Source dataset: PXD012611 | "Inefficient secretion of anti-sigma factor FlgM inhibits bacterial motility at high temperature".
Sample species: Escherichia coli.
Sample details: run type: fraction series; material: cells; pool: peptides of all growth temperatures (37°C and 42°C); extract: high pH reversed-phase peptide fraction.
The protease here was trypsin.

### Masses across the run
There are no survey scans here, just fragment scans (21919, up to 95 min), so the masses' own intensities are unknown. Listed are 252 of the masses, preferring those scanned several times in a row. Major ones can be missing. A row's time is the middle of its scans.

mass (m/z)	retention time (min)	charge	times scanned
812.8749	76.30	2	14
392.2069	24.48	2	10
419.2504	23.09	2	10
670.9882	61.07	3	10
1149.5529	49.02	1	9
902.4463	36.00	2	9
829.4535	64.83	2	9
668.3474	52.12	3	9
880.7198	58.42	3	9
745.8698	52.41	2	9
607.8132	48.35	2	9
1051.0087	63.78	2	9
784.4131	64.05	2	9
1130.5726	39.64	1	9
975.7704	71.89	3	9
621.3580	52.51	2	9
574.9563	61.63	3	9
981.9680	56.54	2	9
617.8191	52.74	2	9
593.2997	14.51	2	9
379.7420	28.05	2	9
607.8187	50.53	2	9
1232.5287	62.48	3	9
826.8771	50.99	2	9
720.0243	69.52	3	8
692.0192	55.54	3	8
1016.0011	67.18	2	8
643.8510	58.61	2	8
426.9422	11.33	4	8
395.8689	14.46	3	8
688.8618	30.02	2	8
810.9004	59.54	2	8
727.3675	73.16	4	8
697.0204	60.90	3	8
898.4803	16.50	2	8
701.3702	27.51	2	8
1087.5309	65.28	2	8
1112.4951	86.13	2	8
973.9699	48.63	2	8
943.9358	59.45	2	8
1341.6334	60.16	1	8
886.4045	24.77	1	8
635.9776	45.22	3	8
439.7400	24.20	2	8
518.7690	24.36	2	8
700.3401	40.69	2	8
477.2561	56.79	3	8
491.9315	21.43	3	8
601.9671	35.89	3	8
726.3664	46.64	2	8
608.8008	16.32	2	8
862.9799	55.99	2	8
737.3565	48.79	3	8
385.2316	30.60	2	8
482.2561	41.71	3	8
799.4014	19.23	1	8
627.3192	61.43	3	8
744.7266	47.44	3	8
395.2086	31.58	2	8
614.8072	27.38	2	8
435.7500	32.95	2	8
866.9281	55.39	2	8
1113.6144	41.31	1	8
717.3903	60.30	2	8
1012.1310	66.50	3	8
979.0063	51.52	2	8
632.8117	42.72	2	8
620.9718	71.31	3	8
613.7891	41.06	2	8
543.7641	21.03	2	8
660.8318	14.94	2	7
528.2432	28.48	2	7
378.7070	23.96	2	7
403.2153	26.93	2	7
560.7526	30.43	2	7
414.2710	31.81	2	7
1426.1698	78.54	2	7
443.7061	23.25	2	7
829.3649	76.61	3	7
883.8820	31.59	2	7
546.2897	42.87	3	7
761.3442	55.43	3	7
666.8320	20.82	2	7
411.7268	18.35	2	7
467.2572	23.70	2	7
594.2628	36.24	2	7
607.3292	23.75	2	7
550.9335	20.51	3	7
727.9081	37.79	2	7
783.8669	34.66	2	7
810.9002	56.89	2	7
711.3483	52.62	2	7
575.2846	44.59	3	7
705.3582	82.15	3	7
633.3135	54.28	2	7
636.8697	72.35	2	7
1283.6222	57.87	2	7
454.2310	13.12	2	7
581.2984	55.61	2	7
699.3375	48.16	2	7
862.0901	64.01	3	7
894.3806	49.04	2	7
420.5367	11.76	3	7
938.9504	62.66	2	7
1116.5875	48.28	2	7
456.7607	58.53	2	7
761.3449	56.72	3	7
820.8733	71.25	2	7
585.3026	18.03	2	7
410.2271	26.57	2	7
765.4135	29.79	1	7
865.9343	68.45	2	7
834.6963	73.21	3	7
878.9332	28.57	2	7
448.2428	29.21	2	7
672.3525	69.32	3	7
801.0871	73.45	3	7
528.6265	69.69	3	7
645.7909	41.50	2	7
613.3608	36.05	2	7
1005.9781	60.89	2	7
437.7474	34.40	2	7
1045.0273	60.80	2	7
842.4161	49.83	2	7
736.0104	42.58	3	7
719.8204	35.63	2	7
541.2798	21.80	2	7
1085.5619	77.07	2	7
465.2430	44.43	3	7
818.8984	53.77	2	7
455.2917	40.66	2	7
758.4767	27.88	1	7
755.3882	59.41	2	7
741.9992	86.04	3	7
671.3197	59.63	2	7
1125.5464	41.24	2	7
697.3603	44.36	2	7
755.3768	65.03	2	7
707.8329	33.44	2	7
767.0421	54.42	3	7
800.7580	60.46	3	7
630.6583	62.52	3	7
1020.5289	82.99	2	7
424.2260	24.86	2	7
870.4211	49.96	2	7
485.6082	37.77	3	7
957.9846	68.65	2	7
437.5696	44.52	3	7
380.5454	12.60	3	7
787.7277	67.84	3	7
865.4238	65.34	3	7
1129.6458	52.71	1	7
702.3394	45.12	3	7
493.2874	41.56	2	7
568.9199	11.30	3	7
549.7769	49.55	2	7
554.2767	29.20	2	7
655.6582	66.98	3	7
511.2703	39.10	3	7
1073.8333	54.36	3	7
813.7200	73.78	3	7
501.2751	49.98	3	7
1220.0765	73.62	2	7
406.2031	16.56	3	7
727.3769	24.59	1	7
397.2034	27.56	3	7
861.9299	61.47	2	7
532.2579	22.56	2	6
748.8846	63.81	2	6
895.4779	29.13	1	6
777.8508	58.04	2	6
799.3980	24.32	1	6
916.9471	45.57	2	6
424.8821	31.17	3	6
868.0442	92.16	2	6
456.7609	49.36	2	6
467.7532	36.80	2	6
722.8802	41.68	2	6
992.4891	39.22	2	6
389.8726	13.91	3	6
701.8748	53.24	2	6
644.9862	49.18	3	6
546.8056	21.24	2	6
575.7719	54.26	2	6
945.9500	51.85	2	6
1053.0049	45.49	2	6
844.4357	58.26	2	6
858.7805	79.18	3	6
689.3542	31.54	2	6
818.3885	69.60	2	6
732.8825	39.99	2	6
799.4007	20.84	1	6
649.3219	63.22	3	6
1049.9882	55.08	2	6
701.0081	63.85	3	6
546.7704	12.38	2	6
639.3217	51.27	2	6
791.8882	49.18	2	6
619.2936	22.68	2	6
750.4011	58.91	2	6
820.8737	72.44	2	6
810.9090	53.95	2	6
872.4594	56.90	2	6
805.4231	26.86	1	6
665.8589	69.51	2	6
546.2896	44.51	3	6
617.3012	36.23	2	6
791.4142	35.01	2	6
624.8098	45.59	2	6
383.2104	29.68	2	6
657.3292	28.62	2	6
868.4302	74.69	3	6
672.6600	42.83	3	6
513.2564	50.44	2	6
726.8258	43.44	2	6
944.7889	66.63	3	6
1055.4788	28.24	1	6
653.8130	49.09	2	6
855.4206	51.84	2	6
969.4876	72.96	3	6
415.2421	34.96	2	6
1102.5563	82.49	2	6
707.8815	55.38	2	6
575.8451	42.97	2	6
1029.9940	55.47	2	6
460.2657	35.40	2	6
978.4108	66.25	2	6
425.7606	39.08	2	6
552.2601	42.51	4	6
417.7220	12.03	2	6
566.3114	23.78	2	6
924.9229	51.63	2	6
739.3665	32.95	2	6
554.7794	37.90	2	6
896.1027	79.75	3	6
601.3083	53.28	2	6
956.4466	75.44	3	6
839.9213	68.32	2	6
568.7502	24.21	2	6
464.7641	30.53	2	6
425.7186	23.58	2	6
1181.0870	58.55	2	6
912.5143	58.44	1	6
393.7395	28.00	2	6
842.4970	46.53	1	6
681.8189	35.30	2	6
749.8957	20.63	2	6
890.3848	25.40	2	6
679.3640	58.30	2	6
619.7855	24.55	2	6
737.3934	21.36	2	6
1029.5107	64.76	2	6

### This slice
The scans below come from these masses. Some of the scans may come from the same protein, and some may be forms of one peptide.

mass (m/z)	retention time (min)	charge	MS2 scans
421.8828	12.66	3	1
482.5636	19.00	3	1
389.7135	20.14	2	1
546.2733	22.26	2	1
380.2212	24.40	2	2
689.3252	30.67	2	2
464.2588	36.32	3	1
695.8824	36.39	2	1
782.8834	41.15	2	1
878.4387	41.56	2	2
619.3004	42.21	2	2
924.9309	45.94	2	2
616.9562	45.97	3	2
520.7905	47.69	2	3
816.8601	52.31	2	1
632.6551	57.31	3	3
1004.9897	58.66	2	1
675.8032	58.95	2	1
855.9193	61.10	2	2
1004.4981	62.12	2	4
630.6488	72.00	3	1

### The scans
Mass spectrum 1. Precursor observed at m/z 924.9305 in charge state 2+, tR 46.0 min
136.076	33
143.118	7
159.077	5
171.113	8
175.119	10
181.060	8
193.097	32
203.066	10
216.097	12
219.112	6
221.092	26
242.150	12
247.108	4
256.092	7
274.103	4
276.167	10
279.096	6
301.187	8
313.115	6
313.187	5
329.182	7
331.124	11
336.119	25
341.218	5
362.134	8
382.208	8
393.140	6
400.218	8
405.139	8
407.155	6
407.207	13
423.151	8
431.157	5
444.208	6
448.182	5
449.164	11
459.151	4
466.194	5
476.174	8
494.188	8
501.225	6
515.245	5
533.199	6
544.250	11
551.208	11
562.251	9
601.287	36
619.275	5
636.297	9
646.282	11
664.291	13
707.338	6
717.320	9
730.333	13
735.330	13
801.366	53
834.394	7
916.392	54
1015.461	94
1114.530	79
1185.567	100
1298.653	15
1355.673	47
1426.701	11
Sequence: GYDSAGLAVVDAEGHMTR 0.99
From: Glutamine--fructose-6-phosphate aminotransferase [isomerizing] (glmS, Q8XEG2)
Explained peaks: 1185.567 [y11], 1015.461 [y9], 1114.530 [y10], 916.392 [y8], 801.366 [y7], 1355.673 [y13], 601.287 [y5], 136.076 [imm. Y], 193.097 [a2], 221.092 [b2], 336.119 [b3], 1298.653 [y12], 730.333 [y6], 735.330 [b8], 664.291 [b7], 407.207 [y3], 242.150 [int. AGL], 216.097 [int. SAG], 1426.701 [y14], 331.124 [int. DSAG], 646.282 [b7-H2O], 551.208 [b6], 175.119 [y1], 203.066 [int. DS], 276.167 [y2], 636.297 [a7], 717.320 [b8-H2O], 405.139 [b4-H2O], 171.113 [int. GL], 494.188 [b5], 476.174 [b5-H2O], 423.151 [b4], 329.182 [int. SAGL], 834.394 [b9], 143.118 [int. GL-CO], 256.092 [int. DSA-H2O], 707.338 [a8], 279.096 [int. YD], 533.199 [b6-H2O], 341.218 [int. GLAV], 159.077 [int. SA], 313.187 [int. AGLA], 466.194 [a5], 274.103 [int. DSA]

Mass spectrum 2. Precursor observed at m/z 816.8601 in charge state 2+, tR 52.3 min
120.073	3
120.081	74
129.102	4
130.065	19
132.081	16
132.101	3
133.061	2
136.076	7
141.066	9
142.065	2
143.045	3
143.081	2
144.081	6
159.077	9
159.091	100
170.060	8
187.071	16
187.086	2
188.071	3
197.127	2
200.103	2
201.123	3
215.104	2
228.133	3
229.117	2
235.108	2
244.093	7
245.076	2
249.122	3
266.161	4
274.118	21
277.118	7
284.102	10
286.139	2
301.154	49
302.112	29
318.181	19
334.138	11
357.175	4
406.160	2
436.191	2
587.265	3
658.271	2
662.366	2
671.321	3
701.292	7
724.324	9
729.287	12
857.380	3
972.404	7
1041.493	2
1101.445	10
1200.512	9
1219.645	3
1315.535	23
Sequence: ADFEEHKDEVDWL 0.99
From: Ribosomal large subunit pseudouridine synthase D (rluD, Q8X9F0)
Explained peaks: 159.091 [imm. W], 120.081 [imm. F], 302.112 [int. DW], 1315.535 [b11], 274.118 [int. DW-CO], 318.181 [y2], 187.071 [b2], 729.287 [b6], 334.138 [b3], 1101.445 [b9], 1200.512 [b10], 159.077 [a2], 972.404 [b8], 277.118 [int. FE], 266.161 [int. HK], 132.101 [y1], 249.122 [int. FE-CO], 857.380 [b7], 201.123 [int. EV-CO], 245.076 [int. DE], 1041.493 [y8], 406.160 [int. FEE], 658.271 [b11^2], 229.117 [int. EV], 215.104 [int. VD]

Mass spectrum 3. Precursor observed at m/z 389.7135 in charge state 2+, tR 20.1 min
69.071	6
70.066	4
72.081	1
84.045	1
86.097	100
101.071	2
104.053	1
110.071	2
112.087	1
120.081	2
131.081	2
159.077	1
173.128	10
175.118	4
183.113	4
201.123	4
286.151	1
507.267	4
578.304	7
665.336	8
Sequence: ISAGFQR 0.99
From: NADPH-dependent ferric-chelate reductase (yqjH, Q46871)
Explained peaks: 86.097 [imm. L/I], 173.128 [a2], 665.336 [y6], 578.304 [y5], 201.123 [b2], 175.118 [y1], 507.267 [y4], 183.113 [b2-H2O], 120.081 [imm. F], 131.081 [int. SA-CO], 101.071 [imm. Q], 286.151 [y2-NH3], 159.077 [int. SA], 84.045 [imm. Q-NH3], 112.087 [imm. R-NH3]

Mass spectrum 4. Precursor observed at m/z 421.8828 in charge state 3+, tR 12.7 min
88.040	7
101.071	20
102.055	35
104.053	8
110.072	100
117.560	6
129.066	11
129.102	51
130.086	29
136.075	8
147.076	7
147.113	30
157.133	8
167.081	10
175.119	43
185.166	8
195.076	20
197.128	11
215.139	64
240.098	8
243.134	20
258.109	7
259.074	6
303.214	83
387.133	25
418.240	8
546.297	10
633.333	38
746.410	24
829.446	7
Sequence: IEQM[Oxidation]LSQDKR 0.99
From: Glutamine--fructose-6-phosphate aminotransferase [isomerizing] (glmS, Q8XEG2)
Explained peaks: 303.214 [y2], 215.139 [a2], 175.119 [y1], 633.333 [y5], 102.055 [imm. E], 746.410 [y6], 101.071 [imm. Q], 243.134 [b2], 546.297 [y4], 240.098 [int. EQ-H2O], 104.053 [imm. M], 418.240 [y3], 88.040 [imm. D], 258.109 [int. EQ]

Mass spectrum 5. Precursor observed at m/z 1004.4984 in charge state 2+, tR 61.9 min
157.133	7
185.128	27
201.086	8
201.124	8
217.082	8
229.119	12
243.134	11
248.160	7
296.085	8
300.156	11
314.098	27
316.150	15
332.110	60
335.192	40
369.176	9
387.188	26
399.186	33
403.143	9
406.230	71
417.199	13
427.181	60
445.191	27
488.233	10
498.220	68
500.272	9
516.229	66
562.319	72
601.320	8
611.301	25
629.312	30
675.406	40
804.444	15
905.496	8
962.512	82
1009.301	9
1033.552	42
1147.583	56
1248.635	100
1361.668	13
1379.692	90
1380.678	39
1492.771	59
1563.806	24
Sequence: ESDLALMTNAGTEIGVASTK 0.99
From: Glutamine--fructose-6-phosphate aminotransferase [isomerizing] (glmS, Q8XEG2)
Explained peaks: 1248.635 [y13], 1379.692 [y14], 962.512 [y10], 562.319 [y6], 406.230 [y4], 498.220 [b5-H2O], 516.229 [b5], 332.110 [b3], 427.181 [b4-H2O], 1492.771 [y15], 1147.583 [y12], 1033.552 [y11], 335.192 [y3], 675.406 [y7], 629.312 [b6], 445.191 [b4], 314.098 [b3-H2O], 185.128 [int. LA], 387.188 [int. SDLA], 611.301 [b6-H2O], 1563.806 [y16], 316.150 [int. SDL], 804.444 [y8], 1361.668 [y14-H2O], 417.199 [a4], 229.119 [int. DL], 300.156 [int. DLA], 243.134 [int. EI], 488.233 [a5], 905.496 [y9], 201.124 [int. DL-CO], 601.320 [a6], 217.082 [b2], 157.133 [int. LA-CO], 248.160 [y2]

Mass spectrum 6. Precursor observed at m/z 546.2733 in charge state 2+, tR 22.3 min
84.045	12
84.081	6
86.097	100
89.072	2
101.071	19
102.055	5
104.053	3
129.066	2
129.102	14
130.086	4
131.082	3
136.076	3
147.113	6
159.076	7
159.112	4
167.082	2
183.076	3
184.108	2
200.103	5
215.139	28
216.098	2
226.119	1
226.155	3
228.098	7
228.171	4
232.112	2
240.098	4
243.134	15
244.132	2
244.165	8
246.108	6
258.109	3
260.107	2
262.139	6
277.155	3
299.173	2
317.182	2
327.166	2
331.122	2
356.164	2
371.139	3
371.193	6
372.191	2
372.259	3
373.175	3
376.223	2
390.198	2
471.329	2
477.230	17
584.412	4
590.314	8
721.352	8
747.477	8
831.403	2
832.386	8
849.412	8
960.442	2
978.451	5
Sequence: IEQMLSQDK 0.99
From: Glutamine--fructose-6-phosphate aminotransferase [isomerizing] (glmS, Q8XEG2)
Explained peaks: 86.097 [imm. L/I], 215.139 [a2], 101.071 [imm. Q], 477.230 [y4], 243.134 [b2], 129.102 [y1-H2O], 84.045 [imm. E-H2O], 590.314 [y5], 832.386 [y7-NH3], 721.352 [y6], 849.412 [y7], 262.139 [y2], 371.193 [b3], 84.081 [imm. K-NH3], 147.113 [y1], 102.055 [imm. E], 978.451 [y8], 240.098 [int. EQ-H2O], 130.086 [y1-NH3], 258.109 [int. EQ], 373.175 [y3-NH3], 104.053 [imm. M], 216.098 [int. SQ], 831.403 [y7-H2O], 372.191 [y3-H2O], 260.107 [int. QM], 232.112 [int. QM-CO], 960.442 [y8-H2O], 390.198 [y3], 244.132 [y2-H2O], 331.122 [int. SQD]
Likely also present: TGSVYIVKPK (2+, m/z 546.33): 159.076 [b2], 244.165 [y2], 246.108 [b3], 372.259 [y3], 471.329 [y4], 584.412 [y5], 747.477 [y6]

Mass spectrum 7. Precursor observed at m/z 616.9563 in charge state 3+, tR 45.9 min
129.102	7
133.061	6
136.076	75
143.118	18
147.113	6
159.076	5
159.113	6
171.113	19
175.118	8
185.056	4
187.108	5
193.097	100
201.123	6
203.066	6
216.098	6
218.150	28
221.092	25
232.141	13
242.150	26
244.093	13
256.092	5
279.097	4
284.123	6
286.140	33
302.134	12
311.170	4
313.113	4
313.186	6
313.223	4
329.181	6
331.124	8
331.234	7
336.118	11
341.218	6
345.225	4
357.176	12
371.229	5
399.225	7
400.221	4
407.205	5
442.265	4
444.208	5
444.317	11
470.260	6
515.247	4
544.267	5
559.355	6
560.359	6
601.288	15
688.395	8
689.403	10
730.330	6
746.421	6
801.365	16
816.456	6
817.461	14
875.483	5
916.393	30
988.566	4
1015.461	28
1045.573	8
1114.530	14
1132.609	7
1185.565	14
Same neutral mass as scan 1, in a different charge state and at about the same time. Recurring here: scan 1's y3, y5, y6, y7, y8, y9, y10 and y11.
Sequence: GYDSAGLAVVDAEGHMTR 0.99
From: Glutamine--fructose-6-phosphate aminotransferase [isomerizing] (glmS, Q8XEG2)
Explained peaks: 193.097 [a2], 136.076 [imm. Y], 286.140 [int. VDA], 916.393 [y8], 1015.461 [y9], 242.150 [int. AGL], 221.092 [b2], 171.113 [int. GL], 143.118 [int. GL-CO], 801.365 [y7], 601.288 [y5], 1114.530 [y10], 1185.565 [y11], 336.118 [b3], 331.124 [int. DSAG], 175.118 [y1], 313.186 [int. AGLA], 216.098 [int. SAG], 203.066 [int. DS], 329.181 [int. SAGL], 730.330 [y6], 341.218 [int. GLAV], 544.267 [y4], 159.076 [int. SA], 407.205 [y3], 185.056 [int. DS-H2O], 279.097 [int. YD]

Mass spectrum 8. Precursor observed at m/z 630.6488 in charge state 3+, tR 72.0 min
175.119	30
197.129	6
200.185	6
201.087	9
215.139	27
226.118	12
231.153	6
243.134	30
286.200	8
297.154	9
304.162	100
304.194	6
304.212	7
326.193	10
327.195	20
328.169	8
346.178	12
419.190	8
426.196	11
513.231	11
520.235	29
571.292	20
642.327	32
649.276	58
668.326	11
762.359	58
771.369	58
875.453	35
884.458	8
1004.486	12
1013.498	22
Sequence: no peptide assigned

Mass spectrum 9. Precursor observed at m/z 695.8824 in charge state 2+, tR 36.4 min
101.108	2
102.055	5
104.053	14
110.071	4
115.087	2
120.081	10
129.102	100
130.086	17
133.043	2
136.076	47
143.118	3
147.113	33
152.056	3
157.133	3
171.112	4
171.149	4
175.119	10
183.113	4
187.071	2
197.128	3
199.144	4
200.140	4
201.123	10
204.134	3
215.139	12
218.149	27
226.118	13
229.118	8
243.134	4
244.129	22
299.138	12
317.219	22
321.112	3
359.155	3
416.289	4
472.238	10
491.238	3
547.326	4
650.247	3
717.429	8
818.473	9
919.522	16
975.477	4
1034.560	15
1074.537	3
Sequence: LDKDTTGLMVVAK 0.99
From: Ribosomal large subunit pseudouridine synthase D (rluD, Q8X9F0)
Explained peaks: 129.102 [y1-H2O], 147.113 [y1], 218.149 [y2], 317.219 [y3], 244.129 [int. DK], 130.086 [y1-NH3], 919.522 [y9], 1034.560 [y10], 104.053 [imm. M], 201.123 [a2], 472.238 [b4], 818.473 [y8], 229.118 [b2], 717.429 [y7], 171.112 [int. GL], 199.144 [int. VV], 416.289 [y4], 200.140 [y2-H2O], 547.326 [y5], 171.149 [int. VV-CO], 975.477 [b9], 1074.537 [b10], 359.155 [int. DKD], 143.118 [int. GL-CO], 101.108 [imm. K]

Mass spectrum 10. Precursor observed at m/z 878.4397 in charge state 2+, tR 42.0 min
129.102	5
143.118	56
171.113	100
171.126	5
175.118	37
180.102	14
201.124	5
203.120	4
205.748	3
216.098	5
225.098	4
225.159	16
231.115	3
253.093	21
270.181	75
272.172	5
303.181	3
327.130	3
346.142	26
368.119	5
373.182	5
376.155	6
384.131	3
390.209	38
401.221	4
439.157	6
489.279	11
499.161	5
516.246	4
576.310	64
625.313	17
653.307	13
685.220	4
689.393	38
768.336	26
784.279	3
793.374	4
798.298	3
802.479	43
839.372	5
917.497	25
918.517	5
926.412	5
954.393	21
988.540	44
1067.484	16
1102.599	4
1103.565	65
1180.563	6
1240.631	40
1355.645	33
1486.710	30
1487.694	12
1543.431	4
Sequence: unknown
Part of the spectrum fits: AVVMDHDANIISVSQR (2+, m/z 877.95): 171.113 [b2], 175.118 [y1], 270.181 [b3], 390.209 [y3], 401.221 [b4], 489.279 [y4], 516.246 [b5], 576.310 [y5], 653.307 [b6], 689.393 [y6], 768.336 [b7], 802.479 [y7], 839.372 [b8]

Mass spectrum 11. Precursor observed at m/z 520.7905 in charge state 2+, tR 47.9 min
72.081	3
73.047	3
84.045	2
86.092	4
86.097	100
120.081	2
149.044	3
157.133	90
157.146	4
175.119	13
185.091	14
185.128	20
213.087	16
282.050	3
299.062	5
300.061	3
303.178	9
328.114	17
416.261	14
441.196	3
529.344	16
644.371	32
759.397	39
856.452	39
Sequence: ALPDDLLQR 0.99
From: Glyoxylate/hydroxypyruvate reductase B (tkrA, P58220) (or a close relative)
Explained peaks: 86.097 [imm. L/I], 157.133 [a2], 856.452 [y7], 759.397 [y6], 644.371 [y5], 185.128 [b2], 328.114 [int. PDD], 529.344 [y4], 213.087 [int. PD], 416.261 [y3], 185.091 [int. PD-CO], 175.119 [y1], 303.178 [y2], 441.196 [int. LPDD], 84.045 [imm. Q-NH3]

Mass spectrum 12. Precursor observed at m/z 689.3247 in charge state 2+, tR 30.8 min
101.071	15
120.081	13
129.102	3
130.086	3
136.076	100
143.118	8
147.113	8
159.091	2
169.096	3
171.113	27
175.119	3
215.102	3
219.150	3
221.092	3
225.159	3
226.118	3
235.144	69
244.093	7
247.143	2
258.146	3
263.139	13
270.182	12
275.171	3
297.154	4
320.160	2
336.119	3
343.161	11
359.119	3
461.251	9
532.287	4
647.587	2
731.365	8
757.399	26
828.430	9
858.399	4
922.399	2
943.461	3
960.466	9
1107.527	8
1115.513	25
Sequence: VYGDDAPQAWQK 0.99
From: Thiamine-binding periplasmic protein (thiB, P31550)
Explained peaks: 136.076 [imm. Y], 235.144 [a2], 757.399 [y6], 1115.513 [y10], 101.071 [imm. Q], 263.139 [b2], 828.430 [y7], 461.251 [y3], 147.113 [y1], 532.287 [y4], 297.154 [int. APQ], 275.171 [y2], 129.102 [y1-H2O], 226.118 [int. PQ], 359.119 [int. GDDA], 221.092 [int. YG], 336.119 [int. YGD], 258.146 [y2-NH3], 130.086 [y1-NH3], 943.461 [y8], 169.096 [int. AP], 320.160 [b3], 159.091 [imm. W]

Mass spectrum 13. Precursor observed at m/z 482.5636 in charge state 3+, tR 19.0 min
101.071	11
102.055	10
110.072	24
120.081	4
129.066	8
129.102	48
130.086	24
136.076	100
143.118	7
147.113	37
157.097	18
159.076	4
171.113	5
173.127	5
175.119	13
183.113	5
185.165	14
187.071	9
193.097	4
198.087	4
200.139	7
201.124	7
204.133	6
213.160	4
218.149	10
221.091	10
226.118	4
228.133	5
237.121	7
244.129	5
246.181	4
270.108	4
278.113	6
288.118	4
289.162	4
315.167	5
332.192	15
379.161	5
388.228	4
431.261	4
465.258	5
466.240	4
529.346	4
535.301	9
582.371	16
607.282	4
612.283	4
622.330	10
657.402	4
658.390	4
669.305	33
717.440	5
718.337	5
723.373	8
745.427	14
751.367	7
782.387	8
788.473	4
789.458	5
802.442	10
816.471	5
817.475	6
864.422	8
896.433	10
Sequence: VGETYNIGGHNER 0.99
From: dTDP-glucose 4,6-dehydratase 2 (rffG, P27830)
Explained peaks: 136.076 [imm. Y], 129.102 [a2], 669.305 [y6], 110.072 [imm. H], 157.097 [b2], 175.119 [y1], 896.433 [y8], 102.055 [imm. E], 782.387 [y7], 228.133 [int. IGG], 379.161 [int. TYN], 288.118 [int. GET], 612.283 [y5], 270.108 [int. GET-H2O]
Likely also present: YGSGGLVQGK (2+, m/z 483.26): 147.113 [y1], 204.133 [y2], 221.091 [b2], 332.192 [y3], 431.261 [y4], 658.390 [y7], 802.442 [y9]

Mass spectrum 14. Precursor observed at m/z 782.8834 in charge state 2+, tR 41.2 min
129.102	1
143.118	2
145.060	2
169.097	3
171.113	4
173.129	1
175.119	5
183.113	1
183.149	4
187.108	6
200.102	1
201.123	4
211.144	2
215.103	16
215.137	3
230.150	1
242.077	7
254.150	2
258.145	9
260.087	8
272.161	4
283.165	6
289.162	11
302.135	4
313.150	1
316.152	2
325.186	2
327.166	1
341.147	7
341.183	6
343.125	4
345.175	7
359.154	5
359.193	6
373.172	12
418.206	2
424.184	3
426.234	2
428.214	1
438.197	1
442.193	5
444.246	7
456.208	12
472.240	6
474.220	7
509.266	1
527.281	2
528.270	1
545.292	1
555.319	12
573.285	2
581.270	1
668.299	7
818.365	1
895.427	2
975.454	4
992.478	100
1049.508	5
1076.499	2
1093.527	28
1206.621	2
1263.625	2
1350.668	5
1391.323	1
Sequence: VDSGLTPLNSYENR 0.99
From: Stress response kinase A (srkA, Q8X8H9)
Explained peaks: 992.478 [y8], 1093.527 [y9], 215.103 [b2], 373.172 [int. DSGL], 289.162 [y2], 258.145 [int. SGL], 260.087 [int. DSG], 242.077 [int. DSG-H2O], 444.246 [a5], 341.147 [b4-H2O], 668.299 [y5], 187.108 [a2], 359.193 [int. SGLT], 472.240 [b5], 175.119 [y1], 359.154 [b4], 1350.668 [y12], 975.454 [y8-NH3], 302.135 [b3], 272.161 [int. GLT], 183.149 [int. PL-CO], 171.113 [int. GL], 215.137 [int. LT], 1206.621 [y10], 895.427 [y7], 418.206 [y3], 143.118 [int. GL-CO], 426.234 [int. TPLN], 1263.625 [y11], 573.285 [b6], 325.186 [int. PLN], 1076.499 [y9-NH3], 145.060 [int. SG], 254.150 [int. GLT-H2O], 211.144 [int. PL], 581.270 [y4], 545.292 [a6]

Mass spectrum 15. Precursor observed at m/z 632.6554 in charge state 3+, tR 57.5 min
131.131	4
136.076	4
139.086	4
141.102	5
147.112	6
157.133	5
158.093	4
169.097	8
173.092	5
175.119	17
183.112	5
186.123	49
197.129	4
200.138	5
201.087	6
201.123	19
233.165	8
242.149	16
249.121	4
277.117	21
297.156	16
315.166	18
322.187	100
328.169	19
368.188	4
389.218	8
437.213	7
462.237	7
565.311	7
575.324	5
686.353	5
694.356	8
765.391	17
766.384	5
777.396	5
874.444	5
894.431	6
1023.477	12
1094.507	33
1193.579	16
Sequence: GKEFIQVAEEAEKDFR 0.99
From: Phosphoserine aminotransferase (serC, Q8XEA7)
Explained peaks: 322.187 [y2], 186.123 [b2], 1094.507 [y9], 277.117 [int. EF], 315.166 [b3], 175.119 [y1], 765.391 [y6], 242.149 [int. IQ], 1193.579 [y10], 297.156 [b3-H2O], 1023.477 [y8], 694.356 [y5], 169.097 [b2-NH3], 389.218 [int. FIQ], 565.311 [y4], 462.237 [b4], 437.213 [y3], 201.087 [int. AE], 894.431 [y7], 173.092 [int. AE-CO], 575.324 [b5], 686.353 [b6-NH3], 158.093 [y1-NH3], 249.121 [int. EF-CO]

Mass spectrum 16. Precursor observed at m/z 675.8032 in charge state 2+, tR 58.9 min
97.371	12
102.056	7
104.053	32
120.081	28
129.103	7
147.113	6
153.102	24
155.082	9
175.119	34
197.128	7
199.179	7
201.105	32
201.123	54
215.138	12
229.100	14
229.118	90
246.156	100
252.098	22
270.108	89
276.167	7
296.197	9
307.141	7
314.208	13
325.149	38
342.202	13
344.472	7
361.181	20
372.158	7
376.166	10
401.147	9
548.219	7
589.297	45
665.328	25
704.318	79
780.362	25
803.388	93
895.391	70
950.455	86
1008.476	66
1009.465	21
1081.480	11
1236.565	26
Sequence: DGPMFVDLDDAR 0.99
From: Stress response kinase A (srkA, Q8X8H9)
Explained peaks: 246.156 [y2], 803.388 [y7], 229.118 [int. DL], 270.108 [b3], 950.455 [y8], 704.318 [y6], 201.123 [int. DL-CO], 589.297 [y5], 175.119 [y1], 201.105 [int. PM-CO], 104.053 [imm. M], 120.081 [imm. F], 252.098 [b3-H2O], 361.181 [y3], 229.100 [int. PM], 376.166 [int. PMF], 401.147 [b4], 155.082 [int. GP], 548.219 [b5]

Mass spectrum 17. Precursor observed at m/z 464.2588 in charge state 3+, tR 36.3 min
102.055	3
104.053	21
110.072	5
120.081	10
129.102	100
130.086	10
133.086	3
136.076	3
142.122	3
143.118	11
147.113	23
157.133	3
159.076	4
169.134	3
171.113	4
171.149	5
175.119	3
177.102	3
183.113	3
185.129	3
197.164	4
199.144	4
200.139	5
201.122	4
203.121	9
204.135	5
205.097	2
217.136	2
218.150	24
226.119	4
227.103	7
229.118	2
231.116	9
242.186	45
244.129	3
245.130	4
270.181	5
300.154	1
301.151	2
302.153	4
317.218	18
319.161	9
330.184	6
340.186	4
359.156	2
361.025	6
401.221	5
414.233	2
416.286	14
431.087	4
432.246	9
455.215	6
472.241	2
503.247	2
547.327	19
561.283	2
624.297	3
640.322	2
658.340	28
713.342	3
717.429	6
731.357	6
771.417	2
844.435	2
Same neutral mass as scan 9, at another charge and at about the same time. Shared peaks include that scan's b2, b4, y1, y2, y3, y4, y5 and y7.
Sequence: LDKDTTGLMVVAK 0.99
From: Ribosomal large subunit pseudouridine synthase D (rluD, Q8X9F0)
Explained peaks: 129.102 [y1-H2O], 218.150 [y2], 147.113 [y1], 104.053 [imm. M], 547.327 [y5], 317.218 [y3], 416.286 [y4], 130.086 [y1-NH3], 717.429 [y7], 330.184 [int. MVV], 731.357 [b7], 455.215 [b4-NH3], 270.181 [int. VVA], 200.139 [y2-H2O], 401.221 [int. GLMV], 302.153 [int. GLM], 201.122 [a2], 340.186 [b3-NH3], 713.342 [b7-H2O], 844.435 [b8], 359.156 [int. DKD], 229.118 [b2], 472.241 [b4]

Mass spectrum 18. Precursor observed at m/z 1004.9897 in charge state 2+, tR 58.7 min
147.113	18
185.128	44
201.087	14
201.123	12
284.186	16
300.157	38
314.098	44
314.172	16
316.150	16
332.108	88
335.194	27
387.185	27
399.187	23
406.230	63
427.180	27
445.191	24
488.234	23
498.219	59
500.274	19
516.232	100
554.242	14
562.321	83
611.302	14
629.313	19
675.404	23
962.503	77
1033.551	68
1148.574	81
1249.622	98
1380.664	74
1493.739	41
Relative to scan 5, the neutral mass is about 0.98 Da heavier. Recurring here: that scan's b5, b6, y3, y4, y6, y7, y10 and y11. Moved by the same mass: that scan's y12 to 1148.574, y13 to 1249.622, y14 to 1380.664, y15 to 1493.739.
Sequence: ESDLALMTN[Deamidated]AGTEIGVASTK 0.99
From: Glutamine--fructose-6-phosphate aminotransferase [isomerizing] (glmS, Q8XEG2)
Explained peaks: 516.232 [b5], 1249.622 [y13], 332.108 [b3], 562.321 [y6], 1148.574 [y12], 962.503 [y10], 1380.664 [y14], 1033.551 [y11], 406.230 [y4], 498.219 [b5-H2O], 314.098 [b3-H2O], 185.128 [int. LA], 1493.739 [y15], 300.157 [int. DLA], 335.194 [y3], 427.180 [b4-H2O], 387.185 [int. SDLA], 445.191 [b4], 675.404 [y7], 488.234 [a5], 629.313 [b6], 147.113 [y1], 316.150 [int. SDL], 611.302 [b6-H2O]

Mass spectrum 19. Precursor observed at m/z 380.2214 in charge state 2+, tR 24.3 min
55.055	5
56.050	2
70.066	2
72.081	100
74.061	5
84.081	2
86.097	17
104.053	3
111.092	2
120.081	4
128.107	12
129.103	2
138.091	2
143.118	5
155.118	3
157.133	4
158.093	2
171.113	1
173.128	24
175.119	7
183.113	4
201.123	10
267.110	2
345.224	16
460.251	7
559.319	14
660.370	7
Sequence: VTVDGLR 0.99
From: Phosphoserine aminotransferase (serC, Q8XEA7)
Explained peaks: 72.081 [imm. V], 173.128 [a2], 86.097 [imm. L/I], 345.224 [y3], 559.319 [y5], 201.123 [b2], 460.251 [y4], 175.119 [y1], 660.370 [y6], 74.061 [imm. T], 143.118 [int. GL-CO], 183.113 [b2-H2O], 158.093 [y1-NH3], 171.113 [int. GL]

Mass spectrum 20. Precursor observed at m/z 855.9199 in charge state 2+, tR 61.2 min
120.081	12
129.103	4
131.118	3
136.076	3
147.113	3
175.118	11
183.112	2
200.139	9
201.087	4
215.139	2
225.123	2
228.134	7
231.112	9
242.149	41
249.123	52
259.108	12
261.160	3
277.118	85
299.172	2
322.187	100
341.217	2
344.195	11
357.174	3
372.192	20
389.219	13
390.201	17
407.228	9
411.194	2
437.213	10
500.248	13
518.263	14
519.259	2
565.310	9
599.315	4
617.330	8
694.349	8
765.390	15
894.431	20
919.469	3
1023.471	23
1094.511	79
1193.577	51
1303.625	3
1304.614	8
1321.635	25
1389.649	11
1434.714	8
Against scan 15, this peptide measures about 185.12 Da lighter. Shared peaks include scan 15's y3, y4, y5, y6, y7, y8, y9 and y10. Moved by the same mass: that scan's b4 to 277.118 (b2 here), b5 to 390.201 (b3 here).
Sequence: EFIQVAEEAEKDFR 0.99
From: Phosphoserine aminotransferase (serC, Q8XEA7)
Explained peaks: 322.187 [y2], 277.118 [b2], 1094.511 [y9], 249.123 [a2], 1193.577 [y10], 242.149 [int. IQ], 1321.635 [y11], 1023.471 [y8], 894.431 [y7], 372.192 [b3-H2O], 390.201 [b3], 765.390 [y6], 518.263 [b4], 389.219 [int. FIQ], 500.248 [b4-H2O], 259.108 [b2-H2O], 120.081 [imm. F], 175.118 [y1], 1389.649 [b12], 437.213 [y3], 565.310 [y4], 200.139 [int. QV-CO], 617.330 [b5], 1304.614 [y11-NH3], 694.349 [y5], 1434.714 [y12], 228.134 [int. QV], 599.315 [b5-H2O], 201.087 [int. AE], 1303.625 [y11-H2O], 261.160 [int. FI], 341.217 [int. IQV], 299.172 [int. QVA]

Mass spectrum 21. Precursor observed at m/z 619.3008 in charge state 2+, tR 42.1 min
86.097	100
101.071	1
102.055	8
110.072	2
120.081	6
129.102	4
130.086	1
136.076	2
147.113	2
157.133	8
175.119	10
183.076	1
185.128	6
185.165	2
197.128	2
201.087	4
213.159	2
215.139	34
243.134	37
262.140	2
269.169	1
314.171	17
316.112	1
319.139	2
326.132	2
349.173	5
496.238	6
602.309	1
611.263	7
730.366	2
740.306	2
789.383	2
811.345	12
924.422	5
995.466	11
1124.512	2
Sequence: IEALAEDFSDK 0.99
From: Glutamine--fructose-6-phosphate aminotransferase [isomerizing] (glmS, Q8XEG2)
Explained peaks: 86.097 [imm. L/I], 243.134 [b2], 215.139 [a2], 314.171 [b3], 811.345 [y7], 995.466 [y9], 102.055 [imm. E], 157.133 [int. AL-CO], 611.263 [y5], 185.128 [int. AL], 496.238 [y4], 120.081 [imm. F], 924.422 [y8], 349.173 [y3], 129.102 [y1-H2O], 201.087 [int. EA], 1124.512 [y10], 147.113 [y1], 740.306 [y6], 262.140 [y2], 316.112 [int. AED], 130.086 [y1-NH3], 183.076 [int. EA-H2O]

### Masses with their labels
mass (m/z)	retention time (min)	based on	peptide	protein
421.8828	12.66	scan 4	IEQM[Oxidation]LSQDKR	glmS
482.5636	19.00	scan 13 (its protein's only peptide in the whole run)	VGETYNIGGHNER	rffG (rests on one peptide)
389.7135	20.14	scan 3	ISAGFQR	yqjH
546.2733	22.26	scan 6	IEQMLSQDK	glmS
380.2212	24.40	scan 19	VTVDGLR	serC
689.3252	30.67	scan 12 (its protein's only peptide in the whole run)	VYGDDAPQAWQK	thiB (rests on one peptide)
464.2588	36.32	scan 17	LDKDTTGLMVVAK	rluD
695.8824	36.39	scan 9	LDKDTTGLMVVAK	rluD
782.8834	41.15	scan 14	VDSGLTPLNSYENR	srkA
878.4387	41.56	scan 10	unlabelled	-
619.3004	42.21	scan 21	IEALAEDFSDK	glmS
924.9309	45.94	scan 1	GYDSAGLAVVDAEGHMTR	glmS
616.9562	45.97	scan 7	GYDSAGLAVVDAEGHMTR	glmS
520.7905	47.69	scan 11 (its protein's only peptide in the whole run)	ALPDDLLQR	tkrA (or a close relative) (rests on one peptide)
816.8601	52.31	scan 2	ADFEEHKDEVDWL	rluD
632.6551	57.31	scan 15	GKEFIQVAEEAEKDFR	serC
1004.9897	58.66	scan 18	ESDLALMTN[Deamidated]AGTEIGVASTK	glmS
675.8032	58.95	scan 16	DGPMFVDLDDAR	srkA
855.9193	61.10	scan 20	EFIQVAEEAEKDFR	serC
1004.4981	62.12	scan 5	ESDLALMTNAGTEIGVASTK	glmS
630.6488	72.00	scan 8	unlabelled	-

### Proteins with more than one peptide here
- Scans 1, 4, 5, 6, 7, 18 and 21: 5 peptides of Glutamine--fructose-6-phosphate aminotransferase [isomerizing] (glmS, Q8XEG2). These scans cover residues 28-45, 385-404 and 445-465 of its 609 residues.
- Scans 2, 9 and 17: 2 peptides of Ribosomal large subunit pseudouridine synthase D (rluD, Q8X9F0). These scans cover residues 138-150 and 314-326 of its 326 residues.
- Scans 14 and 16: 2 peptides of Stress response kinase A (srkA, Q8X8H9). These scans cover residues 27-40 and 211-222 of its 328 residues.
- Scans 15, 19 and 20: 3 peptides of Phosphoserine aminotransferase (serC, Q8XEA7). These scans cover residues 43-58 and 123-129 of its 362 residues.